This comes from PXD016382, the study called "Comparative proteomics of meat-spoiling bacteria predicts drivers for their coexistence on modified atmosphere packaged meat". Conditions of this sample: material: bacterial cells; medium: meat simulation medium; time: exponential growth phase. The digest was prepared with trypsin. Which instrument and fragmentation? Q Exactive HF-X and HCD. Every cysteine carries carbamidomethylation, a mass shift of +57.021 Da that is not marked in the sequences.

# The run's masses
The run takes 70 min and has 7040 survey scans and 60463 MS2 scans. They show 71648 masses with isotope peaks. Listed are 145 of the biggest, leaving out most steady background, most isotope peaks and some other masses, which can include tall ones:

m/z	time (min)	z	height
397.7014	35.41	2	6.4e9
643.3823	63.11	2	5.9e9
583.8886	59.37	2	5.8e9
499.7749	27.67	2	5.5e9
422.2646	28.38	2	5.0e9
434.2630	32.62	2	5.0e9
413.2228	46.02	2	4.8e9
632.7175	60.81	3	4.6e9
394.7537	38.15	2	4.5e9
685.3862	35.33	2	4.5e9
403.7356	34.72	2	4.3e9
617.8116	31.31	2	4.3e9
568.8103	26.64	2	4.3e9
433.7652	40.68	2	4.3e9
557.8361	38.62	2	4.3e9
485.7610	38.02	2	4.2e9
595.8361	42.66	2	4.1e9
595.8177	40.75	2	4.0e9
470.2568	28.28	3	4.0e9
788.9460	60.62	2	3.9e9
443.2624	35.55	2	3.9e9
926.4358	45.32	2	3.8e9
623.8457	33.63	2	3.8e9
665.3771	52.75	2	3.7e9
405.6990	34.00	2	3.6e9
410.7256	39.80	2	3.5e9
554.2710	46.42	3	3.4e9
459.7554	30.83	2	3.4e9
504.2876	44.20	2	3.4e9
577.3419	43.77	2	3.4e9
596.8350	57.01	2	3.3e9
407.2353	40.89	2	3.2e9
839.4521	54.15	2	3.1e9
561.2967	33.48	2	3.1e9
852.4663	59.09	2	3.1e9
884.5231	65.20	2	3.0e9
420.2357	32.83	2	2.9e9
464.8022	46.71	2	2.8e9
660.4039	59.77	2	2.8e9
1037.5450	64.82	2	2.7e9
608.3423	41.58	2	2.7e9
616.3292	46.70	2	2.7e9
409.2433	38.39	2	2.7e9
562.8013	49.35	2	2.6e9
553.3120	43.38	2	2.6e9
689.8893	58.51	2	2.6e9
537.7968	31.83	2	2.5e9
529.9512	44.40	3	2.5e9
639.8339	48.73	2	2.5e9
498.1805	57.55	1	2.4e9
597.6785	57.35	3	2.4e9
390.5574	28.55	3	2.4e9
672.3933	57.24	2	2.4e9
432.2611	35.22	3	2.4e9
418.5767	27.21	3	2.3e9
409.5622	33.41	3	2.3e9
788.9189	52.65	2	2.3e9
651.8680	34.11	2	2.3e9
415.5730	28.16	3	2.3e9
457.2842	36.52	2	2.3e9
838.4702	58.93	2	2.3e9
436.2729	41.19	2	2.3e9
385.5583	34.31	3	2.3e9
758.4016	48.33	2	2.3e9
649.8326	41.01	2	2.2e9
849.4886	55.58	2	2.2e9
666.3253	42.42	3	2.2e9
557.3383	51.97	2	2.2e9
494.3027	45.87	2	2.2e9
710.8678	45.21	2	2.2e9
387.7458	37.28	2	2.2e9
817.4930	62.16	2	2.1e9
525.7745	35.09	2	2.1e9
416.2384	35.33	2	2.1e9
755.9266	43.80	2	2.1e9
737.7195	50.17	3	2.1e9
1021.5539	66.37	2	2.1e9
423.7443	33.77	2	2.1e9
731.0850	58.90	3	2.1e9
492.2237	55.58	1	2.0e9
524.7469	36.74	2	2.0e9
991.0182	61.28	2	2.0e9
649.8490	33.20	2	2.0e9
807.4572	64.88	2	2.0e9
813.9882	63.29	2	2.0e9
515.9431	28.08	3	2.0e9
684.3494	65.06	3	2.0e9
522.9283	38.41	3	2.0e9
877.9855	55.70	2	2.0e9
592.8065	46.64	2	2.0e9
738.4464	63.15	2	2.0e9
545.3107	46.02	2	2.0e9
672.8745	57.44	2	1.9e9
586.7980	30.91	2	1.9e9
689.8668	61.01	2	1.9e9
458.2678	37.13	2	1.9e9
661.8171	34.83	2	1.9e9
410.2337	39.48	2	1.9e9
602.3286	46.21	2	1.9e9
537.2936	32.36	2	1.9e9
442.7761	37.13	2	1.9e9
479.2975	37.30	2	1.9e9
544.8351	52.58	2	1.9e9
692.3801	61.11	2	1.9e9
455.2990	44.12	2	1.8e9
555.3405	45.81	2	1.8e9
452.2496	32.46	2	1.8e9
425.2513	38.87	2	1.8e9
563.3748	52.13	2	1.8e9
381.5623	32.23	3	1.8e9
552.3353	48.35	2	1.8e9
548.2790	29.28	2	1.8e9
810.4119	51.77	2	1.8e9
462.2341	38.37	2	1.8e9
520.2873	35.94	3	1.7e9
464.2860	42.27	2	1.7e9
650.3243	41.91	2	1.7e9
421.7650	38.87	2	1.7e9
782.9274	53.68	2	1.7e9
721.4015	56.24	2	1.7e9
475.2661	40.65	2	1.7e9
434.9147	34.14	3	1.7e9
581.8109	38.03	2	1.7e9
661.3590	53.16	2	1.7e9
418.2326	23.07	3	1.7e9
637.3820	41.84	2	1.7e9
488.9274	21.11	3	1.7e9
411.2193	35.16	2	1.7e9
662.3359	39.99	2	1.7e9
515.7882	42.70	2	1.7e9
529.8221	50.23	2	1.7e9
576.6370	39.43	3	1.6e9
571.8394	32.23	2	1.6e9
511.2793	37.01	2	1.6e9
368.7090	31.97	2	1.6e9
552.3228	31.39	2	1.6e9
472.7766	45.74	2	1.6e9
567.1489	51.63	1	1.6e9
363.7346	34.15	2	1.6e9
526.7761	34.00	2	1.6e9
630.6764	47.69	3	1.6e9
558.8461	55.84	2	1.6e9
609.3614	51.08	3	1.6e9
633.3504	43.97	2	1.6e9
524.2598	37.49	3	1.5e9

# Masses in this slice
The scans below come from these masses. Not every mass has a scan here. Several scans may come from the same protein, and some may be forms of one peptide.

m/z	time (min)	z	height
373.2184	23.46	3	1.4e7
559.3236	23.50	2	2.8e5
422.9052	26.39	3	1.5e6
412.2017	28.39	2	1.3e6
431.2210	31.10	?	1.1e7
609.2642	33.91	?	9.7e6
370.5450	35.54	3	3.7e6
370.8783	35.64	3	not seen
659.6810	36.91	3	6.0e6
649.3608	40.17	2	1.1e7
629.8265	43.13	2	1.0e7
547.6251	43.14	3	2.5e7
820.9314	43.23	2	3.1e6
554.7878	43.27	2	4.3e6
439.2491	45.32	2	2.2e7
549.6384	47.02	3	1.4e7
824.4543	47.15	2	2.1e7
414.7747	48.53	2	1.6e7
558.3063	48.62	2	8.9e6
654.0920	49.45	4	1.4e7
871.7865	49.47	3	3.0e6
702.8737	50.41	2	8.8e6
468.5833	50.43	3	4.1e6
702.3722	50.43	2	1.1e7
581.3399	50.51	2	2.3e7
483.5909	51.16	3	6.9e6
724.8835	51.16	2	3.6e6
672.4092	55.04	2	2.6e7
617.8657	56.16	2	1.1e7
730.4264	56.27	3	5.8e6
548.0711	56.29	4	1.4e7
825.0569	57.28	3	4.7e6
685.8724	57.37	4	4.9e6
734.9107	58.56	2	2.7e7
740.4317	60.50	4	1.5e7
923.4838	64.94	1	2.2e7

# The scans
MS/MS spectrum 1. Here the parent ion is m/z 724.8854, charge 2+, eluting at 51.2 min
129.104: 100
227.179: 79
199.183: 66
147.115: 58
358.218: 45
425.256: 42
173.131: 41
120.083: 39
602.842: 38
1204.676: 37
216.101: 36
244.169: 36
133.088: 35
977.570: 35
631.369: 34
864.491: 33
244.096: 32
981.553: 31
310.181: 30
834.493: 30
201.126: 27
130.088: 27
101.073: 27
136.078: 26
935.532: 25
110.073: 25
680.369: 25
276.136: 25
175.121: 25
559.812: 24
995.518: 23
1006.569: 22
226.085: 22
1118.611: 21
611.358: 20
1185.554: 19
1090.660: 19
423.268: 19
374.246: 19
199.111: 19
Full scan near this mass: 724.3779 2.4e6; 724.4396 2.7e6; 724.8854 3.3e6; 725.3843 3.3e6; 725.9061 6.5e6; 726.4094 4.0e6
Interpreted peaks:
147.115 y1 +K
374.246 y3 +NL
981.553 y8
1118.611 y9 +H
559.812 y9^2
129.104 y1-H2O
130.088 y1-NH3
101.073 Q immonium
110.073 H immonium
120.083 F immonium
Interpretation: AMQHFFALENLK
How sure: good
Source protein: histidine kinase (kdpD, A0A1D2KNF9)

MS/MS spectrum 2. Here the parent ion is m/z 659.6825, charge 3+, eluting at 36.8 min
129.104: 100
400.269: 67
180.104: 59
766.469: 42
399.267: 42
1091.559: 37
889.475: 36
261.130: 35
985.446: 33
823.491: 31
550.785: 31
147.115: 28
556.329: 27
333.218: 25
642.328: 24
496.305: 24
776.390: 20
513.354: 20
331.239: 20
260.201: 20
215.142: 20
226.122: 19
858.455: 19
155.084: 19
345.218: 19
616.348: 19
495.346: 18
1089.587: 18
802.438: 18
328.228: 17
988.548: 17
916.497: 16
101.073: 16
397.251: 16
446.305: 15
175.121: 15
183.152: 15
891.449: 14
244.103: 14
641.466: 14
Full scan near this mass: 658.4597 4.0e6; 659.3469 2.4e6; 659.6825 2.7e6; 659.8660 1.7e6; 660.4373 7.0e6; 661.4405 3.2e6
Interpreted peaks:
147.115 y1 +K
776.390 y6
889.475 y7 +I
988.548 y8 +V
1089.587 y9 +T
858.455 y14^2
261.130 b2 +LM(ox)
129.104 y1-H2O
101.073 Q immonium
Interpretation: LM(ox)IEQQQTVIENEKEK via the M+1 peak
How sure: good
Source protein: histidine kinase (kdpD, A0A1D2KNF9)

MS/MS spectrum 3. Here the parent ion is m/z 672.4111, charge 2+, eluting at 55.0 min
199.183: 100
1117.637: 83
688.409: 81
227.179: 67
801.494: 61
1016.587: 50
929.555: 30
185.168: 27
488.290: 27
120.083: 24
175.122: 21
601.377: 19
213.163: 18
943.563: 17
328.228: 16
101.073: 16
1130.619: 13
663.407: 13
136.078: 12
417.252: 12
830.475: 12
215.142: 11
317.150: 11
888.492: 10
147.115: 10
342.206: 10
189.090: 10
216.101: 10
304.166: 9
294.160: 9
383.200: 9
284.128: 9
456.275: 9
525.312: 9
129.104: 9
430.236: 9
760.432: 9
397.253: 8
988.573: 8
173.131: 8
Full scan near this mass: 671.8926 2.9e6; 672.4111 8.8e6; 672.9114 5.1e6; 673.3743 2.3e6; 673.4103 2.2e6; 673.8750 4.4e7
Interpreted peaks:
175.122 y1 +R
304.166 y2 +E
417.252 y3 +L
488.290 y4 +A
601.377 y5 +L
688.409 y6 +S
801.494 y7 +L
929.555 y8 +Q
1016.587 y9 +S
1117.637 y10 +T
227.179 b2 +LL
328.228 b3 +T
456.275 y8-H2O^2
397.253 b4-H2O
525.312 b5-H2O
199.183 a2
663.407 p-H2O^2
189.090 int TS
215.142 int LT
216.101 int SQ
317.150 int TSQ
430.236 int LTSQ
101.073 Q immonium
Interpretation: LLTSQLSLALER
How sure: firm
Source protein: histidine kinase (kdpD, A0A1D2KNF9)
Another precursor seems to contribute: IVELQEIITER, charge 2, m/z 671.89; its peaks: b2 213.163, b3 342.206, y6 760.432, y7 888.492, y9 1130.619

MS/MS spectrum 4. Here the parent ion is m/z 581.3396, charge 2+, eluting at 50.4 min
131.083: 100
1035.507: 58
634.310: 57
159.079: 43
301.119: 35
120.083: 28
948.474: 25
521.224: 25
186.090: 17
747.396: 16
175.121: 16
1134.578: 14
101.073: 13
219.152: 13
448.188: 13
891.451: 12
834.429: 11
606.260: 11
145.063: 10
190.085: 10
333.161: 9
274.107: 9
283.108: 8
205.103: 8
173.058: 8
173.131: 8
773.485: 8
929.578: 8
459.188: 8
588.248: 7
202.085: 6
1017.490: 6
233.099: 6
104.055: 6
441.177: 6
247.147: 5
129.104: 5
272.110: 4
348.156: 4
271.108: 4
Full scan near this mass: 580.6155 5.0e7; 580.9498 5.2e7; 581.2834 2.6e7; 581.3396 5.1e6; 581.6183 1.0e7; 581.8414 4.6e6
Interpreted peaks:
773.485 y7
929.578 y9 +GV
233.099 b2 +MT
272.110 b3-H2O
205.103 a2
104.055 M immonium
Interpretation: MTGVTDIIIAK
How sure: tentative
Source protein: histidine kinase (kdpD, A0A1D2KNF9), if the peptide is right

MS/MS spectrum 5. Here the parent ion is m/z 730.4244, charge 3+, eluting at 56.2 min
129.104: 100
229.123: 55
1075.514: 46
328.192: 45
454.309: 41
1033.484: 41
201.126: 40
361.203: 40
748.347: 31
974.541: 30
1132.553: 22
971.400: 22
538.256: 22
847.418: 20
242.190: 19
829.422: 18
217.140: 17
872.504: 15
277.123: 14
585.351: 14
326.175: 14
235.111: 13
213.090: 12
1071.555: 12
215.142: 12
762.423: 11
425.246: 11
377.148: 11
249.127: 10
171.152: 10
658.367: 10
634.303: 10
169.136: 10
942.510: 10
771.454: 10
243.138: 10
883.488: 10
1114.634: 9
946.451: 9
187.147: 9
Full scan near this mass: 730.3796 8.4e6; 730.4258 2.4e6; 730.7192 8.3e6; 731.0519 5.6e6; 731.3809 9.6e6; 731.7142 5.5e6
Interpreted peaks:
883.488 y8
762.423 y14^2
974.541 y18^2
242.190 b2 +LK
Interpretation: LKPDIVLVDELAHTNVIGSR
How sure: tentative
Source protein: histidine kinase (kdpD, A0A1D2KNF9), if the peptide is right

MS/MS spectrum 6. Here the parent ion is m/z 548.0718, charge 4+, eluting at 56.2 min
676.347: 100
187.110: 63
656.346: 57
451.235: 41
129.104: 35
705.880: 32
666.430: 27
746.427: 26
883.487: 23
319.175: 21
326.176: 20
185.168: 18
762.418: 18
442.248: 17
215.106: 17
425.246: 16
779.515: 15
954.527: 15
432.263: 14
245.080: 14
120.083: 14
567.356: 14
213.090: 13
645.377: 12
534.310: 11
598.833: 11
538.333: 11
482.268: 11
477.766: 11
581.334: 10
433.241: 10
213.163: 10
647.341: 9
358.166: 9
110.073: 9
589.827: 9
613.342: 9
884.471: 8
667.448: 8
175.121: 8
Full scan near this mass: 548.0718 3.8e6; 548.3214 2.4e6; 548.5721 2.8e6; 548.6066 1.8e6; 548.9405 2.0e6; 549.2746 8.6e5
Interpreted peaks:
175.121 y1 +R
319.175 y3 +GS
432.263 y4 +I
645.377 y6 +NV
746.427 y7 +T
883.487 y8 +H
442.248 y8^2
954.527 y9 +A
477.766 y9^2
534.310 y10^2 +L
598.833 y11^2 +E
656.346 y12^2 +D
705.880 y13^2 +V
762.418 y14^2 +L
567.356 b5
666.430 b6 +V
779.515 b7 +L
433.241 y8-H2O^2
589.827 y11-H2O^2
647.341 y12-H2O^2
185.168 int IV-CO
187.110 int VD-CO
213.090 int PD
213.163 int IV
215.106 int VD
245.080 int DE
326.176 int PDI
358.166 int DEL
425.246 int PDIV
451.235 int ELAH
538.333 int PDIVL
110.073 H immonium
Interpretation: LKPDIVLVDELAHTNVIGSR
How sure: firm
Source protein: histidine kinase (kdpD, A0A1D2KNF9)

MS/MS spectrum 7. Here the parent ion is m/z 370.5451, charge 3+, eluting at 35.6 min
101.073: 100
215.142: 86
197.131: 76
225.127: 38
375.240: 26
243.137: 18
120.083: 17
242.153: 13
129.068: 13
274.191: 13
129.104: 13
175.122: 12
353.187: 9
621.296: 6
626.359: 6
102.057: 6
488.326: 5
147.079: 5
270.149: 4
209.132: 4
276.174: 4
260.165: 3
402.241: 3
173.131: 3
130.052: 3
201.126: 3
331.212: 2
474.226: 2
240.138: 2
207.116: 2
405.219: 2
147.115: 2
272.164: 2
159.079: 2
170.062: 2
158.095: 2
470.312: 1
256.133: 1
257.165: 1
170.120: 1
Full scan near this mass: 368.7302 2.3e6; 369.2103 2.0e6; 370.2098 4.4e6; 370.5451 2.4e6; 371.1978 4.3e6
Interpreted peaks:
175.122 y1 +R
274.191 y2 +V
375.240 y3 +T
488.326 y4 +L
276.174 b2 +FK
405.219 b3 +E
621.296 b5 +TD
158.095 y1-NH3
257.165 y2-NH3
470.312 y4-H2O
102.057 E immonium
120.083 F immonium
Interpretation: FKETDLTVR via the M+1 peak
How sure: firm
Source protein: histidine kinase (kdpD, A0A1D2KNF9)

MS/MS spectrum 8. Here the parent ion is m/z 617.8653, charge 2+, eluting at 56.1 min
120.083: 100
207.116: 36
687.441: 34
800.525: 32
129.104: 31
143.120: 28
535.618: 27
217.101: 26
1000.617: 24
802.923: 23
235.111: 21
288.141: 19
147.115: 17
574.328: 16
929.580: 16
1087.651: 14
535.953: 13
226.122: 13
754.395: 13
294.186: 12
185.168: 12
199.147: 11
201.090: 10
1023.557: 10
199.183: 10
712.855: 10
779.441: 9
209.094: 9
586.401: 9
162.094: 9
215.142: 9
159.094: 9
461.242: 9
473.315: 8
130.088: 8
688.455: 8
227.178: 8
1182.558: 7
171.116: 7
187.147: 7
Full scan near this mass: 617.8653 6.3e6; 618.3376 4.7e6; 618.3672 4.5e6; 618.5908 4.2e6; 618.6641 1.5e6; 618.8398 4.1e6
Interpreted peaks:
147.115 y1 +K
473.315 y4 +NLV
586.401 y5 +L
929.580 y8 +ELT
1000.617 y9 +A
1087.651 y10 +S
235.111 b2 +FS
129.104 y1-H2O
130.088 y1-NH3
217.101 b2-H2O
288.141 b3-H2O
207.116 a2
187.147 int LT-CO
201.090 int AE
215.142 int LT
120.083 F immonium
Interpretation: FSAELTLNLVK
How sure: firm
Source protein: histidine kinase (kdpD, A0A1D2KNF9)

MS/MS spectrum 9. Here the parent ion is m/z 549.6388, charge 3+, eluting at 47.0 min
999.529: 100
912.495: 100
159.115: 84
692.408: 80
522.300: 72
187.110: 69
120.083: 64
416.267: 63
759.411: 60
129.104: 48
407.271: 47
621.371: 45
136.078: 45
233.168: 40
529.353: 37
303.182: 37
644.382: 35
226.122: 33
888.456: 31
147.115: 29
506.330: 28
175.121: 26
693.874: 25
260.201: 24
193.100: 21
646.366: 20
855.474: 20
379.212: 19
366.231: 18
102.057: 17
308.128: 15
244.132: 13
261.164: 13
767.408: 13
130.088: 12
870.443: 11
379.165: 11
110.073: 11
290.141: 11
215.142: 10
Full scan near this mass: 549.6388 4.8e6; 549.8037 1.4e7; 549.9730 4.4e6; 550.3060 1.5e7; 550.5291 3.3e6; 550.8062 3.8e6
Interpreted peaks:
175.121 y1 +R
303.182 y2 +Q
416.267 y3 +I
529.353 y4 +L
644.382 y5 +D
759.411 y6 +D
888.456 y7 +E
693.874 y11^2
767.408 y12^2 +F
261.164 b2 +LF
646.366 b5 +KQE
870.443 y7-H2O
233.168 a2
102.057 E immonium
120.083 F immonium
Interpretation: LFKQELEDDLIQR
How sure: firm
Source protein: histidine kinase (kdpD, A0A1D2KNF9)

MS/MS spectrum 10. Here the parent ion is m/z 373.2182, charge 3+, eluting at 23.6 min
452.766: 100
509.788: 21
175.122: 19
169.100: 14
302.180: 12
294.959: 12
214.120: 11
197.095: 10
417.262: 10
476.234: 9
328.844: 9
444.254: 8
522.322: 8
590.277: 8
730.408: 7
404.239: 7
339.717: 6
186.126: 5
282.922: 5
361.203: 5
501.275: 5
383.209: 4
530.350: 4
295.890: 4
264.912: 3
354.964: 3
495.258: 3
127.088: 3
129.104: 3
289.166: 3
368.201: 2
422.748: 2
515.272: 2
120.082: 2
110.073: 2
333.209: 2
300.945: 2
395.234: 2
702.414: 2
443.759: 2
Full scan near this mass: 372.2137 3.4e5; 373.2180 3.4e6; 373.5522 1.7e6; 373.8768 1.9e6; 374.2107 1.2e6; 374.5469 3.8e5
Interpreted peaks:
175.122 y1 +R
522.322 y4 +PLH
339.717 y5^2 +R
404.239 y6^2 +E
452.766 y7^2 +P
302.180 y7^3
509.788 y8^2 +N
214.120 b2 +VN
395.234 y6-H2O^2
443.759 y7-H2O^2
444.254 y7-NH3^2
501.275 y8-NH3^2
197.095 b2-NH3
186.126 a2
383.209 int PER
730.408 int PERPLH
110.073 H immonium
Interpretation: VNPERPLHR
How sure: firm
Source protein: histidine kinase (kdpD, A0A1D2KNF9)

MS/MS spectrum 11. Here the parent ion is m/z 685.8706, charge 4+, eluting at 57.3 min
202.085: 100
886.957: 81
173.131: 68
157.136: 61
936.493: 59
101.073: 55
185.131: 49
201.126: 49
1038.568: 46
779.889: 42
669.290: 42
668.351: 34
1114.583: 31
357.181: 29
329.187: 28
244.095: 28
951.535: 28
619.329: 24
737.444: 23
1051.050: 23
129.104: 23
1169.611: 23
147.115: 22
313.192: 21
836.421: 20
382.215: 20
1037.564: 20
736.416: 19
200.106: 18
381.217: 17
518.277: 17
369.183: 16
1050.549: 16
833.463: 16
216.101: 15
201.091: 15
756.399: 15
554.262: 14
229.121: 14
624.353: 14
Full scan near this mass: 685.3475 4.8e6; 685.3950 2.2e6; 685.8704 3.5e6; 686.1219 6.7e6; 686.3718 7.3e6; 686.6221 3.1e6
Interpreted peaks:
147.115 y1 +K
381.217 y3 +YA
518.277 y4 +H
619.329 y5 +T
833.463 y7 +TL
779.889 y14^2
886.957 y16^2 +TL
936.493 y17^2 +V
1050.549 y19^2 +DI
1114.583 y21^2 +GA
185.131 b2 +LA
313.192 b3 +Q
756.399 b8
129.104 y1-H2O
201.126 y2-NH3
382.215 b4-H2O
951.535 b10-NH3
157.136 a2
200.106 int AQ
216.101 int QS
229.121 int DI
244.095 int GAD
329.187 int QSL
357.181 int LGAD
101.073 Q immonium
1051.050 y19^2 M+1
Interpretation: LAQSLGADIVTLSGHDTLDTLTHYAK
How sure: firm
Source protein: histidine kinase (kdpD, A0A1D2KNF9)

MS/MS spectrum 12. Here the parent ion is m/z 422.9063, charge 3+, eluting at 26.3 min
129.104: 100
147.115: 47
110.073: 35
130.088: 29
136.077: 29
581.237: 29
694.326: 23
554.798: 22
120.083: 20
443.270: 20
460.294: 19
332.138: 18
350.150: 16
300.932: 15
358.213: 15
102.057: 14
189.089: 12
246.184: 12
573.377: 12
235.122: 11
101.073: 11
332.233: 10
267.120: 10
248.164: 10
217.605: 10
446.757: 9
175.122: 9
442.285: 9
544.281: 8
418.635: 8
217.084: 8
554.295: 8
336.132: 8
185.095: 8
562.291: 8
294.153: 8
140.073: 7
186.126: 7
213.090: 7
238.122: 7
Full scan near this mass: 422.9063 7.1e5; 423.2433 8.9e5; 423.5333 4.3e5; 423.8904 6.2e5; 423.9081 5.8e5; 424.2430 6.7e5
Interpreted peaks:
147.115 y1 +K
332.233 y3 +GK
460.294 y4 +Q
573.377 y5 +L
581.237 b5
694.326 b6 +L
129.104 y1-H2O
130.088 y1-NH3
442.285 y4-H2O
443.270 y4-NH3
101.073 Q immonium
102.057 E immonium
110.073 H immonium
Interpretation: DAHEQLLQGKK
How sure: firm
Source protein: histidine kinase (kdpD, A0A1D2KNF9)

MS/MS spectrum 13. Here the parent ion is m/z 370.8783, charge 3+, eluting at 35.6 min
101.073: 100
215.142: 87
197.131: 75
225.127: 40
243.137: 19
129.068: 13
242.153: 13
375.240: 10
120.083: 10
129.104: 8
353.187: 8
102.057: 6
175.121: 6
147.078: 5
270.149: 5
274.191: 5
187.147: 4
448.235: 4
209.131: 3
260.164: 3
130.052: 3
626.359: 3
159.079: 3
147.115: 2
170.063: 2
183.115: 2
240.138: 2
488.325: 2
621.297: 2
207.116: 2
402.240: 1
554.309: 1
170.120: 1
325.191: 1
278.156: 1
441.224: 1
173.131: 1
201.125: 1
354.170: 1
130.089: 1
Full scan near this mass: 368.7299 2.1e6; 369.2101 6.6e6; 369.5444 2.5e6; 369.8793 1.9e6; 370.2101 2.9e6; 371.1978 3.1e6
Interpreted peaks:
175.121 y1 +R
274.191 y2 +V
375.240 y3 +T
488.325 y4 +L
621.297 b5
102.057 E immonium
120.083 F immonium
Interpretation: FKETDLTVR via the M+2 peak
How sure: tentative
Source protein: histidine kinase (kdpD, A0A1D2KNF9), if the peptide is right

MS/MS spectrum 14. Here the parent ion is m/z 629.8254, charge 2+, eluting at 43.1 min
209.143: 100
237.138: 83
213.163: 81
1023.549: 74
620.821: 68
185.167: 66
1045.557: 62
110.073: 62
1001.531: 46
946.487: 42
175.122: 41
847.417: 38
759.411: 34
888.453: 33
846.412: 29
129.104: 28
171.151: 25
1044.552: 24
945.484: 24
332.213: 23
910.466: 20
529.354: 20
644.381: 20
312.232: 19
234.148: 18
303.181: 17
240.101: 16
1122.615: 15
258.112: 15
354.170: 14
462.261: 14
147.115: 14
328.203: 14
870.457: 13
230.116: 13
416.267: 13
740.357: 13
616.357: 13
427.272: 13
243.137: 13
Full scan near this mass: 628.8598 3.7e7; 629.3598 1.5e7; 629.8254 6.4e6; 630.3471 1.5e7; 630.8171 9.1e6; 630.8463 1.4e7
Relative to scan 9, the neutral mass is about 388.26 Da lighter. The peaks in common include that scan's y1, y2, y3, y4, y5, y6 and y7. Shifted by that mass: scan 9's b5 to 258.112 (b2 here).
Interpreted peaks:
175.122 y1 +R
303.181 y2 +Q
416.267 y3 +I
529.354 y4 +L
644.381 y5 +D
759.411 y6 +D
888.453 y7 +E
1001.531 y8 +L
258.112 b2 +QE
240.101 b2-H2O
354.170 b3-NH3
230.116 a2
620.821 p-H2O^2
Interpretation: QELEDDLIQR
How sure: firm
Source protein: histidine kinase (kdpD, A0A1D2KNF9)
Another precursor seems to contribute: HVLAVYDDLSK, charge 2, m/z 630.34; its peaks: y1 147.115, y2 234.148, b2 237.138, y4 462.261, y6 740.357, y8 910.466, y9 1023.549, y10 1122.615

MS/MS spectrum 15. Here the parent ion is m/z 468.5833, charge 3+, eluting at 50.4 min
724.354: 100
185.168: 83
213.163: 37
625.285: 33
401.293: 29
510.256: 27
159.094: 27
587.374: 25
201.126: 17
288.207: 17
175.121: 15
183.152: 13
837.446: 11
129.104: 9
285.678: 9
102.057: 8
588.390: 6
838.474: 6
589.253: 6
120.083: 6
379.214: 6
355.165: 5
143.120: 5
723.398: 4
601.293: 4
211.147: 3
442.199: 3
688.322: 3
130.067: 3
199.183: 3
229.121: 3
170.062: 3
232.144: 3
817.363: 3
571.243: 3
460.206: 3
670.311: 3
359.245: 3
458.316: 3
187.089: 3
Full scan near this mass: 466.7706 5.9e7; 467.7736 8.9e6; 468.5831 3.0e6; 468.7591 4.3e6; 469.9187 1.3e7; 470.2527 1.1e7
Interpreted peaks:
175.121 y1 +R
288.207 y2 +I
401.293 y3 +L
587.374 y4 +W
229.121 b2 +DI
601.293 b5 +KED
688.322 b6 +S
817.363 b7 +E
285.678 y4-NH3^2
670.311 b6-H2O
201.126 a2
460.206 int KEDS
102.057 E immonium
159.094 W immonium
Interpretation: DIKEDSEWLIR
How sure: firm
Source protein: histidine kinase (kdpD, A0A1D2KNF9)

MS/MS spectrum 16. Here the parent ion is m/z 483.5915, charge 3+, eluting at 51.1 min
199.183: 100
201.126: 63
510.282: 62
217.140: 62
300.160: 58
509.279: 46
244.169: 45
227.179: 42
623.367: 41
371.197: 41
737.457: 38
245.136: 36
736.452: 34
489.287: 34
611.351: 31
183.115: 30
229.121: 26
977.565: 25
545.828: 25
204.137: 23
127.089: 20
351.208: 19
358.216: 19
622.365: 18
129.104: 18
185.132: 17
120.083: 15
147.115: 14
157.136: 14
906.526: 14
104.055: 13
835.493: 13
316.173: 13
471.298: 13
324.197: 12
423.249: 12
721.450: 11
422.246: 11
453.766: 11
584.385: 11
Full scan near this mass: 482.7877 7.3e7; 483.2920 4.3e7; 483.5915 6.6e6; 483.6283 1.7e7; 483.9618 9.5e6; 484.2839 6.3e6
Interpreted peaks:
147.115 y1 +K
104.055 M immonium
120.083 F immonium
Interpretation: AMQHFFALENLK
How sure: tentative
Source protein: histidine kinase (kdpD, A0A1D2KNF9), if the peptide is right

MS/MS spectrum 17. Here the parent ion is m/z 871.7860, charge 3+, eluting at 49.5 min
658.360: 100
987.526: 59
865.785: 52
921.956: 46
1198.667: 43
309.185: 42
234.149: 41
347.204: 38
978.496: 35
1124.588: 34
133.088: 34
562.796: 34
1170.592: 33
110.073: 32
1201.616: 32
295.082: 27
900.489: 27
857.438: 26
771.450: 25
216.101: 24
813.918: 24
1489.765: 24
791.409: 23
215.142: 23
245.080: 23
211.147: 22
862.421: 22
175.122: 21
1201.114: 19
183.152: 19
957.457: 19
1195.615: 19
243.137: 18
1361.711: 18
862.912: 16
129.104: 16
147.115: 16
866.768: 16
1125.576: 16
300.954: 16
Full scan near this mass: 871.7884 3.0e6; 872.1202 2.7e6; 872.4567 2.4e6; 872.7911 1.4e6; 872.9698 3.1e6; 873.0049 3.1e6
Interpreted peaks:
175.122 y1 +R
347.204 y3 +AT
658.360 y6 +PVD
771.450 y7 +I
900.489 y8 +E
987.526 y9 +S
1124.588 y10 +H
562.796 y10^2
243.137 b2 +LE
1361.711 b11
1489.765 b12 +Q
813.918 b13^2 +H
857.438 b14^2 +S
921.956 b15^2 +E
978.496 b16^2 +I
1125.576 b19-NH3^2
215.142 a2
865.785 p-H2O^3
183.152 int IP-CO
211.147 int IP
110.073 H immonium
Interpretation: LETLFRPFNNEQHSEIPVDATR
How sure: good
Source protein: histidine kinase (kdpD, A0A1D2KNF9)

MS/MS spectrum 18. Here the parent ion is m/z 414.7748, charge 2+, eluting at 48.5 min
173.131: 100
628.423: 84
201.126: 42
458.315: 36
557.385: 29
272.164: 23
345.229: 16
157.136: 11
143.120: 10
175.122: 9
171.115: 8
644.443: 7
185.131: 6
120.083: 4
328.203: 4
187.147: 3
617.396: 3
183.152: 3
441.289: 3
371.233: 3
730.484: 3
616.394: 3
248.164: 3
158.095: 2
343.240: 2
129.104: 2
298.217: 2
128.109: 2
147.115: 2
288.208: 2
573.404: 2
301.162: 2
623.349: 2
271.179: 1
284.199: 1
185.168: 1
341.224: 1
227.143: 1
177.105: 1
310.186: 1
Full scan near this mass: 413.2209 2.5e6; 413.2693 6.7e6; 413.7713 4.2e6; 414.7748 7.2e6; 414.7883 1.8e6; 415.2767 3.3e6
Interpreted peaks:
175.122 y1 +R
288.208 y2 +L
345.229 y3 +G
458.315 y4 +I
557.385 y5 +V
628.423 y6 +A
201.126 b2 +SL
272.164 b3 +A
371.233 b4 +V
158.095 y1-NH3
271.179 y2-NH3
328.203 y3-NH3
441.289 y4-NH3
173.131 a2
343.240 a4
143.120 int AV-CO
157.136 int LA-CO
171.115 int AV
185.131 int LA
284.199 int LAV
341.224 int AVIG
Interpretation: SLAVIGLR
How sure: firm
Source protein: histidine kinase (kdpD, A0A1D2KNF9)

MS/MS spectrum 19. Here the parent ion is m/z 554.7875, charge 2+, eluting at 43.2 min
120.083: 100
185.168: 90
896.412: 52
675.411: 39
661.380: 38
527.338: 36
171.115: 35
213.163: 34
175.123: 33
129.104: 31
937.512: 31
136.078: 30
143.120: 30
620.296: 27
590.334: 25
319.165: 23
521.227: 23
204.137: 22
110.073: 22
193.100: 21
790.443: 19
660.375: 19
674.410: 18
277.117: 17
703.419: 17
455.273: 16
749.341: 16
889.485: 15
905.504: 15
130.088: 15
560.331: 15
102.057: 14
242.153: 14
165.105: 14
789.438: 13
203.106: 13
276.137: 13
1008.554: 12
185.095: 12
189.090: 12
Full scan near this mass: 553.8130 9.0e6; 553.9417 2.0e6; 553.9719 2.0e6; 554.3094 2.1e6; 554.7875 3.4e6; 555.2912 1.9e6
Interpreted peaks:
204.137 y2 +GK
319.165 y3 +N(deam)
521.227 y5 +SD
620.296 y6 +V
749.341 y7 +E
896.412 y8 +F
213.163 b2 +VI
129.104 y1-H2O
130.088 y1-NH3
185.168 a2
102.057 E immonium
120.083 F immonium
Interpretation: VIFEVSDN(deam)GK
How sure: firm
Source protein: histidine kinase (kdpD, A0A1D2KNF9)

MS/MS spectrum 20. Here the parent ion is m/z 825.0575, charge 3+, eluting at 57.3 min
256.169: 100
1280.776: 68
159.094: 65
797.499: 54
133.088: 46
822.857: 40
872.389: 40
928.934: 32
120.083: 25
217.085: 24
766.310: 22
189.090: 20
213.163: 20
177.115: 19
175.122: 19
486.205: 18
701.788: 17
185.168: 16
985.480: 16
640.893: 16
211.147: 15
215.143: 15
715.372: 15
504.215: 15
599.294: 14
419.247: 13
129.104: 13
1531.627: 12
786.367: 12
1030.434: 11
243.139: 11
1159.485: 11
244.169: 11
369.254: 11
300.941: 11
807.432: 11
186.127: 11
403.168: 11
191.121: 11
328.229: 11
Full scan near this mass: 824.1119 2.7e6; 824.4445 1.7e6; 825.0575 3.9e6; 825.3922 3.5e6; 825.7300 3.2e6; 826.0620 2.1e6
Interpreted peaks:
175.122 y1 +R
419.247 y3 +LM
786.367 y6 +HDD
1030.434 y8 +DE
1159.485 y9 +E
701.788 y11^2 +NE
1531.627 y12 +E
766.310 y12^2
822.857 y13^2 +I
872.389 y14^2 +V
928.934 y15^2 +L
985.480 y16^2 +L
217.085 b2 +SE
403.168 b3 +W
504.215 b4 +T
486.205 b4-H2O
599.294 b5-H2O
189.090 a2
185.168 int LV-CO
213.163 int LV
215.143 int TL
243.139 int IE
328.229 int TLL
159.094 W immonium
Interpretation: SEWTLLVIENEEDEHDDLMR
How sure: firm
Source protein: histidine kinase (kdpD, A0A1D2KNF9)
Another precursor seems to contribute: GVVLPATTIPLQLQAK, charge 2, m/z 825.02; its peaks: b3 256.169, b4 369.254, y7 797.499, y12 1280.776

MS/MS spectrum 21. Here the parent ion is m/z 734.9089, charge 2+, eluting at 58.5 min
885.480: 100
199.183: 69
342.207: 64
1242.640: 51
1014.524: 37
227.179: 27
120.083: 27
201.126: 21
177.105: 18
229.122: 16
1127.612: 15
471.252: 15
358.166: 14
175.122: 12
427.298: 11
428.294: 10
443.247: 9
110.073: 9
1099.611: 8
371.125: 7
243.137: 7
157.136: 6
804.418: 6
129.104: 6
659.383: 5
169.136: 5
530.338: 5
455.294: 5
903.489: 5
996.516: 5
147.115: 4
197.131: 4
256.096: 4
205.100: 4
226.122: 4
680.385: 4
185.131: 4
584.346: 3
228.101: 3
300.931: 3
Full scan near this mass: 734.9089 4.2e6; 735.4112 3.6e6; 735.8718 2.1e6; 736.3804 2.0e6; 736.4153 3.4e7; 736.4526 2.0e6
Interpreted peaks:
175.122 y1 +R
530.338 y4 +LLE
659.383 y5 +E
885.480 y7 +PE
443.247 y7^2
1014.524 y8 +E
1127.612 y9 +I
1242.640 y10 +D
227.179 b2 +LI
342.207 b3 +D
455.294 b4 +I
996.516 y8-H2O
199.183 a2
427.298 a4
201.126 int ID-CO
229.122 int ID
243.137 int IE
358.166 int DIE
471.252 int IDIE
Interpretation: LIDIEPEELLER
How sure: firm
Source protein: histidine kinase (kdpD, A0A1D2KNF9)

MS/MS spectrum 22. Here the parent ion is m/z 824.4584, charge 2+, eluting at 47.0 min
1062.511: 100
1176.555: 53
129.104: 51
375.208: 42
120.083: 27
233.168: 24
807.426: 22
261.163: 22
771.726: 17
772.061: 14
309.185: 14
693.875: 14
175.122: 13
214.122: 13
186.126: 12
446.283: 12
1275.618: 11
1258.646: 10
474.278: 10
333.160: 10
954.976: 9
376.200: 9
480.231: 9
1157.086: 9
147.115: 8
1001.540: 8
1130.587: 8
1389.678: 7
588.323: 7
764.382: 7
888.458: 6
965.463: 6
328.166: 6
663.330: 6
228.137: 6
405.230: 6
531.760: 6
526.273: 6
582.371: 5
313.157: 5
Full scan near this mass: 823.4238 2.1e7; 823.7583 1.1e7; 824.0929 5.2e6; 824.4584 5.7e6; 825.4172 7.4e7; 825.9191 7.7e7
Interpreted peaks:
175.122 y1 +R
888.458 y7
1001.540 y8 +L
1130.587 y9 +E
1258.646 y10 +Q
693.875 y11^2 +K
261.163 b2 +LF
233.168 a2
120.083 F immonium
Interpretation: LFKQELEDDLIQR via the M+1 peak
How sure: firm
Source protein: histidine kinase (kdpD, A0A1D2KNF9)

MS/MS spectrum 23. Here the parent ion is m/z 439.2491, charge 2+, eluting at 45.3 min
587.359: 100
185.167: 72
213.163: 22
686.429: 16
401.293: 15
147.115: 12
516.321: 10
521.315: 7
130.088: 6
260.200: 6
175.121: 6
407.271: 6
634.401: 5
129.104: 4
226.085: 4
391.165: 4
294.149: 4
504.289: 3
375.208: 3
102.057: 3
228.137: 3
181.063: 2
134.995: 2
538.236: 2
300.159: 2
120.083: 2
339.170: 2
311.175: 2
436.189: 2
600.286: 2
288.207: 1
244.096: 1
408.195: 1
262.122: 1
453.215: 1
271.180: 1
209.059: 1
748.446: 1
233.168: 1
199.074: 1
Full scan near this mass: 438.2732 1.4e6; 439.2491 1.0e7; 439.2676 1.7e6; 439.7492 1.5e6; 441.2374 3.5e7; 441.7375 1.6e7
Interpreted peaks:
147.115 y1 +K
260.200 y2 +L
407.271 y3 +F
521.315 y4 +N
634.401 y5 +L
748.446 y6 +N
244.096 b2 +EN
129.104 y1-H2O
130.088 y1-NH3
504.289 y4-NH3
226.085 b2-H2O
339.170 b3-H2O
453.215 b4-H2O
600.286 b5-H2O
102.057 a1
120.083 F immonium
Interpretation: ENLNFLK
How sure: firm
Source protein: histidine kinase (kdpD, A0A1D2KNF9)

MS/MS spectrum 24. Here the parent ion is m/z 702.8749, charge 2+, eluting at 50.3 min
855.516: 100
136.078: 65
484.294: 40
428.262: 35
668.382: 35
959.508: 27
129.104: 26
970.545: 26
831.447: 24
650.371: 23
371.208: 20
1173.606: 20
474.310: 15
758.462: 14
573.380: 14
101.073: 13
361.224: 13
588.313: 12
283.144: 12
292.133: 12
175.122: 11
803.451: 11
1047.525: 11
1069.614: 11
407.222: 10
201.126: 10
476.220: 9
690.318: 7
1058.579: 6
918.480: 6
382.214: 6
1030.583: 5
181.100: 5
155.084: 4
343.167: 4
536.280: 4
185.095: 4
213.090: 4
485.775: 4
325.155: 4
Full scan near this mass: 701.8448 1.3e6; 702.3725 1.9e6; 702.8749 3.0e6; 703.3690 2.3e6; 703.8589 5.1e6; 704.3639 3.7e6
Interpreted peaks:
175.122 y1 +R
803.451 y6
918.480 y7 +D
1047.525 y8 +E
588.313 y9^2 +K
201.126 a2
Interpretation: DIKEDSEWLIR via the M+1 peak
How sure: good
Source protein: histidine kinase (kdpD, A0A1D2KNF9)

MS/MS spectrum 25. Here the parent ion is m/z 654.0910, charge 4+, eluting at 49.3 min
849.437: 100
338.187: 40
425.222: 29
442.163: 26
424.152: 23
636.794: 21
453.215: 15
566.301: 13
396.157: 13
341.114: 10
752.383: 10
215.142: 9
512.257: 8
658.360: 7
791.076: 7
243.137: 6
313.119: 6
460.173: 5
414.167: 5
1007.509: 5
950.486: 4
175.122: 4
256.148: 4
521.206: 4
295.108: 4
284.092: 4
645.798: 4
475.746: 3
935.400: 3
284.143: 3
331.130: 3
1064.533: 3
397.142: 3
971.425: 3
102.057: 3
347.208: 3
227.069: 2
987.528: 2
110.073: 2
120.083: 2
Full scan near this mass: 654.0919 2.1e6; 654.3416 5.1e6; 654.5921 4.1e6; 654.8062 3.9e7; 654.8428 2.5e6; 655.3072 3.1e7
The same neutral mass as scan 17, in a different charge state and at about the same time. The peaks in common include scan 17's b2, y1, y3, y6 and y9.
Interpreted peaks:
175.122 y1 +R
347.208 y3 +AT
658.360 y6 +PVD
987.528 y9 +SEI
791.076 y20^3
243.137 b2 +LE
215.142 a2
102.057 E immonium
110.073 H immonium
120.083 F immonium
Interpretation: LETLFRPFNNEQHSEIPVDATR
How sure: tentative
Source protein: histidine kinase (kdpD, A0A1D2KNF9), if the peptide is right

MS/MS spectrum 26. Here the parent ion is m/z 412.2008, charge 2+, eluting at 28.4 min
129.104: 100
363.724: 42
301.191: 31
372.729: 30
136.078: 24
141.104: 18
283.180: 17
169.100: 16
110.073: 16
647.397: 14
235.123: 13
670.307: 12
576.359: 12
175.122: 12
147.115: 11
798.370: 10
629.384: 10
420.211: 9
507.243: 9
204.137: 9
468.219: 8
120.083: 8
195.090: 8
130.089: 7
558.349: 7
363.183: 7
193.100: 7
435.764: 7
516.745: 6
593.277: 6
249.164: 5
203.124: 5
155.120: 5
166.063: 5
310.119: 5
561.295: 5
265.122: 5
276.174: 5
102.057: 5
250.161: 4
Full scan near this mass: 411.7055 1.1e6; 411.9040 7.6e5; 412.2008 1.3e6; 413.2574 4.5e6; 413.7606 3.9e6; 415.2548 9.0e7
Interpreted peaks:
175.122 y1 +R
363.183 y3 +MG
593.277 y5 +ET
203.124 a2
Interpretation: VMETMGR
How sure: good
Source protein: histidine kinase (kdpD, A0A1D2KNF9)

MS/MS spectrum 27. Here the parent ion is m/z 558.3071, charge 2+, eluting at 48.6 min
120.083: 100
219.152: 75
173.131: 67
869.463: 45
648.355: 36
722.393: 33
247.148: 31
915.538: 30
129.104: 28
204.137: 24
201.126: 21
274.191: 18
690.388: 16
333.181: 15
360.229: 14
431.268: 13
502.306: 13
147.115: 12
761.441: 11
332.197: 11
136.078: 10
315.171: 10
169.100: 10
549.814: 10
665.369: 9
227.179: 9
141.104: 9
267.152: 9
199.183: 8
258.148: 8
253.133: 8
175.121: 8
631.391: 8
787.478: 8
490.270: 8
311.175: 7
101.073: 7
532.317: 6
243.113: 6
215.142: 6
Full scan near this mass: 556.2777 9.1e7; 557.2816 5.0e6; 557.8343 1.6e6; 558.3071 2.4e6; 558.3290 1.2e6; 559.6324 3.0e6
Interpreted peaks:
147.115 y1 +K
204.137 y2 +G
360.229 y4 +GV
431.268 y5 +A
502.306 y6 +A
665.369 y7 +Y
722.393 y8 +G
869.463 y9 +F
247.148 b2 +VF
129.104 y1-H2O
219.152 a2
120.083 F immonium
136.078 Y immonium
Interpretation: VFFGYAAGVGK
How sure: firm
Source protein: histidine kinase (kdpD, A0A1D2KNF9)

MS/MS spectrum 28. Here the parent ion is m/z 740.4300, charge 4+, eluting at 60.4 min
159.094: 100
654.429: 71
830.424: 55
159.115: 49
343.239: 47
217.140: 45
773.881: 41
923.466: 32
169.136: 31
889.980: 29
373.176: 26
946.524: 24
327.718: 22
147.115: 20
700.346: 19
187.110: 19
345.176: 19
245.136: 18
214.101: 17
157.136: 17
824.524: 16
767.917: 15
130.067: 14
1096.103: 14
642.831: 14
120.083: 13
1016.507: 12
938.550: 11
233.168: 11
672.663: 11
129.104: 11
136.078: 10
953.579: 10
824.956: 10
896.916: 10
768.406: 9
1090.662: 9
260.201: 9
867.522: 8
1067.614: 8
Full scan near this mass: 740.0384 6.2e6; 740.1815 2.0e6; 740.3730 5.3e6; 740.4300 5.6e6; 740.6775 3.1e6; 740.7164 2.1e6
Interpreted peaks:
147.115 y1 +K
343.239 y3 +PV
654.429 y6 +PTI
327.718 y6^2
953.579 y9 +EGI
1090.662 y20^2
245.136 b2 +IM
889.980 b16^2
946.524 b17^2 +L
1096.103 b20^2 +LEG
129.104 y1-H2O
217.140 a2
136.078 Y immonium
Interpretation: IMAGYIEPHVRPETLALLEGIPTIPVK via the M+1 peak
How sure: good
Source protein: histidine kinase (kdpD, A0A1D2KNF9)

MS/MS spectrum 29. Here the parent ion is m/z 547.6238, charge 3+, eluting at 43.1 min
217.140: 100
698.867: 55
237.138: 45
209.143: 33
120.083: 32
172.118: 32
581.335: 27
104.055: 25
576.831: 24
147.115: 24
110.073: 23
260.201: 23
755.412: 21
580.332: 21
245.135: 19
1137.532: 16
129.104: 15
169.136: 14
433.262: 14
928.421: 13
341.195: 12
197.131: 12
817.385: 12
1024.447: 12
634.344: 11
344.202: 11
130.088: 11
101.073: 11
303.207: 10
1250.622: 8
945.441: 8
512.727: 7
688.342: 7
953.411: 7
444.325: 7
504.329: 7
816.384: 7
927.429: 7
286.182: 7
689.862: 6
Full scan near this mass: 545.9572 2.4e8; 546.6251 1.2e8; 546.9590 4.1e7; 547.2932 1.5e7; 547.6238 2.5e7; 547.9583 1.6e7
Interpreted peaks:
147.115 y1 +K
260.201 y2 +L
444.325 y4 +AI
576.831 y10^2
634.344 y11^2 +D
698.867 y12^2 +E
755.412 y13^2 +I
245.135 b2 +MI
129.104 y1-H2O
130.088 y1-NH3
689.862 y12-H2O^2
217.140 a2
104.055 M immonium
Interpretation: MIEDERPNPDAILK
How sure: firm
Source protein: histidine kinase (kdpD, A0A1D2KNF9)

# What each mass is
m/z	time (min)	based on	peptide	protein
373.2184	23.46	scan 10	VNPERPLHR	kdpD
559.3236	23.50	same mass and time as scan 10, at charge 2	VNPERPLHR	kdpD
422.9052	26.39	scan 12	DAHEQLLQGKK	kdpD
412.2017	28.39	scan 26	VMETMGR	kdpD
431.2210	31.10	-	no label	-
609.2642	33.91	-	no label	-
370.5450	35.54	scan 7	FKETDLTVR via the M+1 peak	kdpD
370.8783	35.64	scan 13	FKETDLTVR via the M+2 peak (uncertain)	kdpD, if the peptide is right
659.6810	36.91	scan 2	LM(ox)IEQQQTVIENEKEK via the M+1 peak	kdpD
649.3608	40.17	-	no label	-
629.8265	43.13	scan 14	QELEDDLIQR	kdpD
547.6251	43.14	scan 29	MIEDERPNPDAILK	kdpD
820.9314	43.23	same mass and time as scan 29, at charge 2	MIEDERPNPDAILK	kdpD
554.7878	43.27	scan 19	VIFEVSDN(deam)GK	kdpD
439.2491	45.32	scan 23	ENLNFLK	kdpD
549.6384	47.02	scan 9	LFKQELEDDLIQR	kdpD
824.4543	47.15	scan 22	LFKQELEDDLIQR via the M+1 peak	kdpD
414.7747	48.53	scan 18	SLAVIGLR	kdpD
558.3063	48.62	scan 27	VFFGYAAGVGK	kdpD
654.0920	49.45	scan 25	LETLFRPFNNEQHSEIPVDATR (uncertain)	kdpD, if the peptide is right
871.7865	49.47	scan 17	LETLFRPFNNEQHSEIPVDATR	kdpD
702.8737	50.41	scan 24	DIKEDSEWLIR via the M+1 peak	kdpD
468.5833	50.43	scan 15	DIKEDSEWLIR	kdpD
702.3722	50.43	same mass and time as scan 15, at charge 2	DIKEDSEWLIR	kdpD
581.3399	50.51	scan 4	MTGVTDIIIAK (uncertain)	kdpD, if the peptide is right
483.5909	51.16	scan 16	AMQHFFALENLK (uncertain)	kdpD, if the peptide is right
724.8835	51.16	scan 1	AMQHFFALENLK	kdpD
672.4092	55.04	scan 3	LLTSQLSLALER	kdpD
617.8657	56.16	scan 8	FSAELTLNLVK	kdpD
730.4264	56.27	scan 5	LKPDIVLVDELAHTNVIGSR (uncertain)	kdpD, if the peptide is right
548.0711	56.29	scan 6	LKPDIVLVDELAHTNVIGSR	kdpD
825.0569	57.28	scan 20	SEWTLLVIENEEDEHDDLMR	kdpD
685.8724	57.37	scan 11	LAQSLGADIVTLSGHDTLDTLTHYAK	kdpD
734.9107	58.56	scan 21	LIDIEPEELLER	kdpD
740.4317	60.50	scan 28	IMAGYIEPHVRPETLALLEGIPTIPVK via the M+1 peak	kdpD
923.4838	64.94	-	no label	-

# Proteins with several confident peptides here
- Scans 1, 2, 3, 6, 7, 8, 9, 10, 11, 12, 14, 15, 17, 18, 19, 20, 21, 22, 23, 24, 26, 27, 28 and 29: 22 peptides of histidine kinase (kdpD, A0A1D2KNF9). These scans cover residues 1-14, 29-39, 46-83, 103-122, 180-191, 206-217, 274-293, 302-327, 348-360, 537-543, 614-649, 652-667, 701-722, 762-770, 816-825 and 832-853 of its 895 residues. Scans 4, 5, 13, 16 and 25 may belong here too.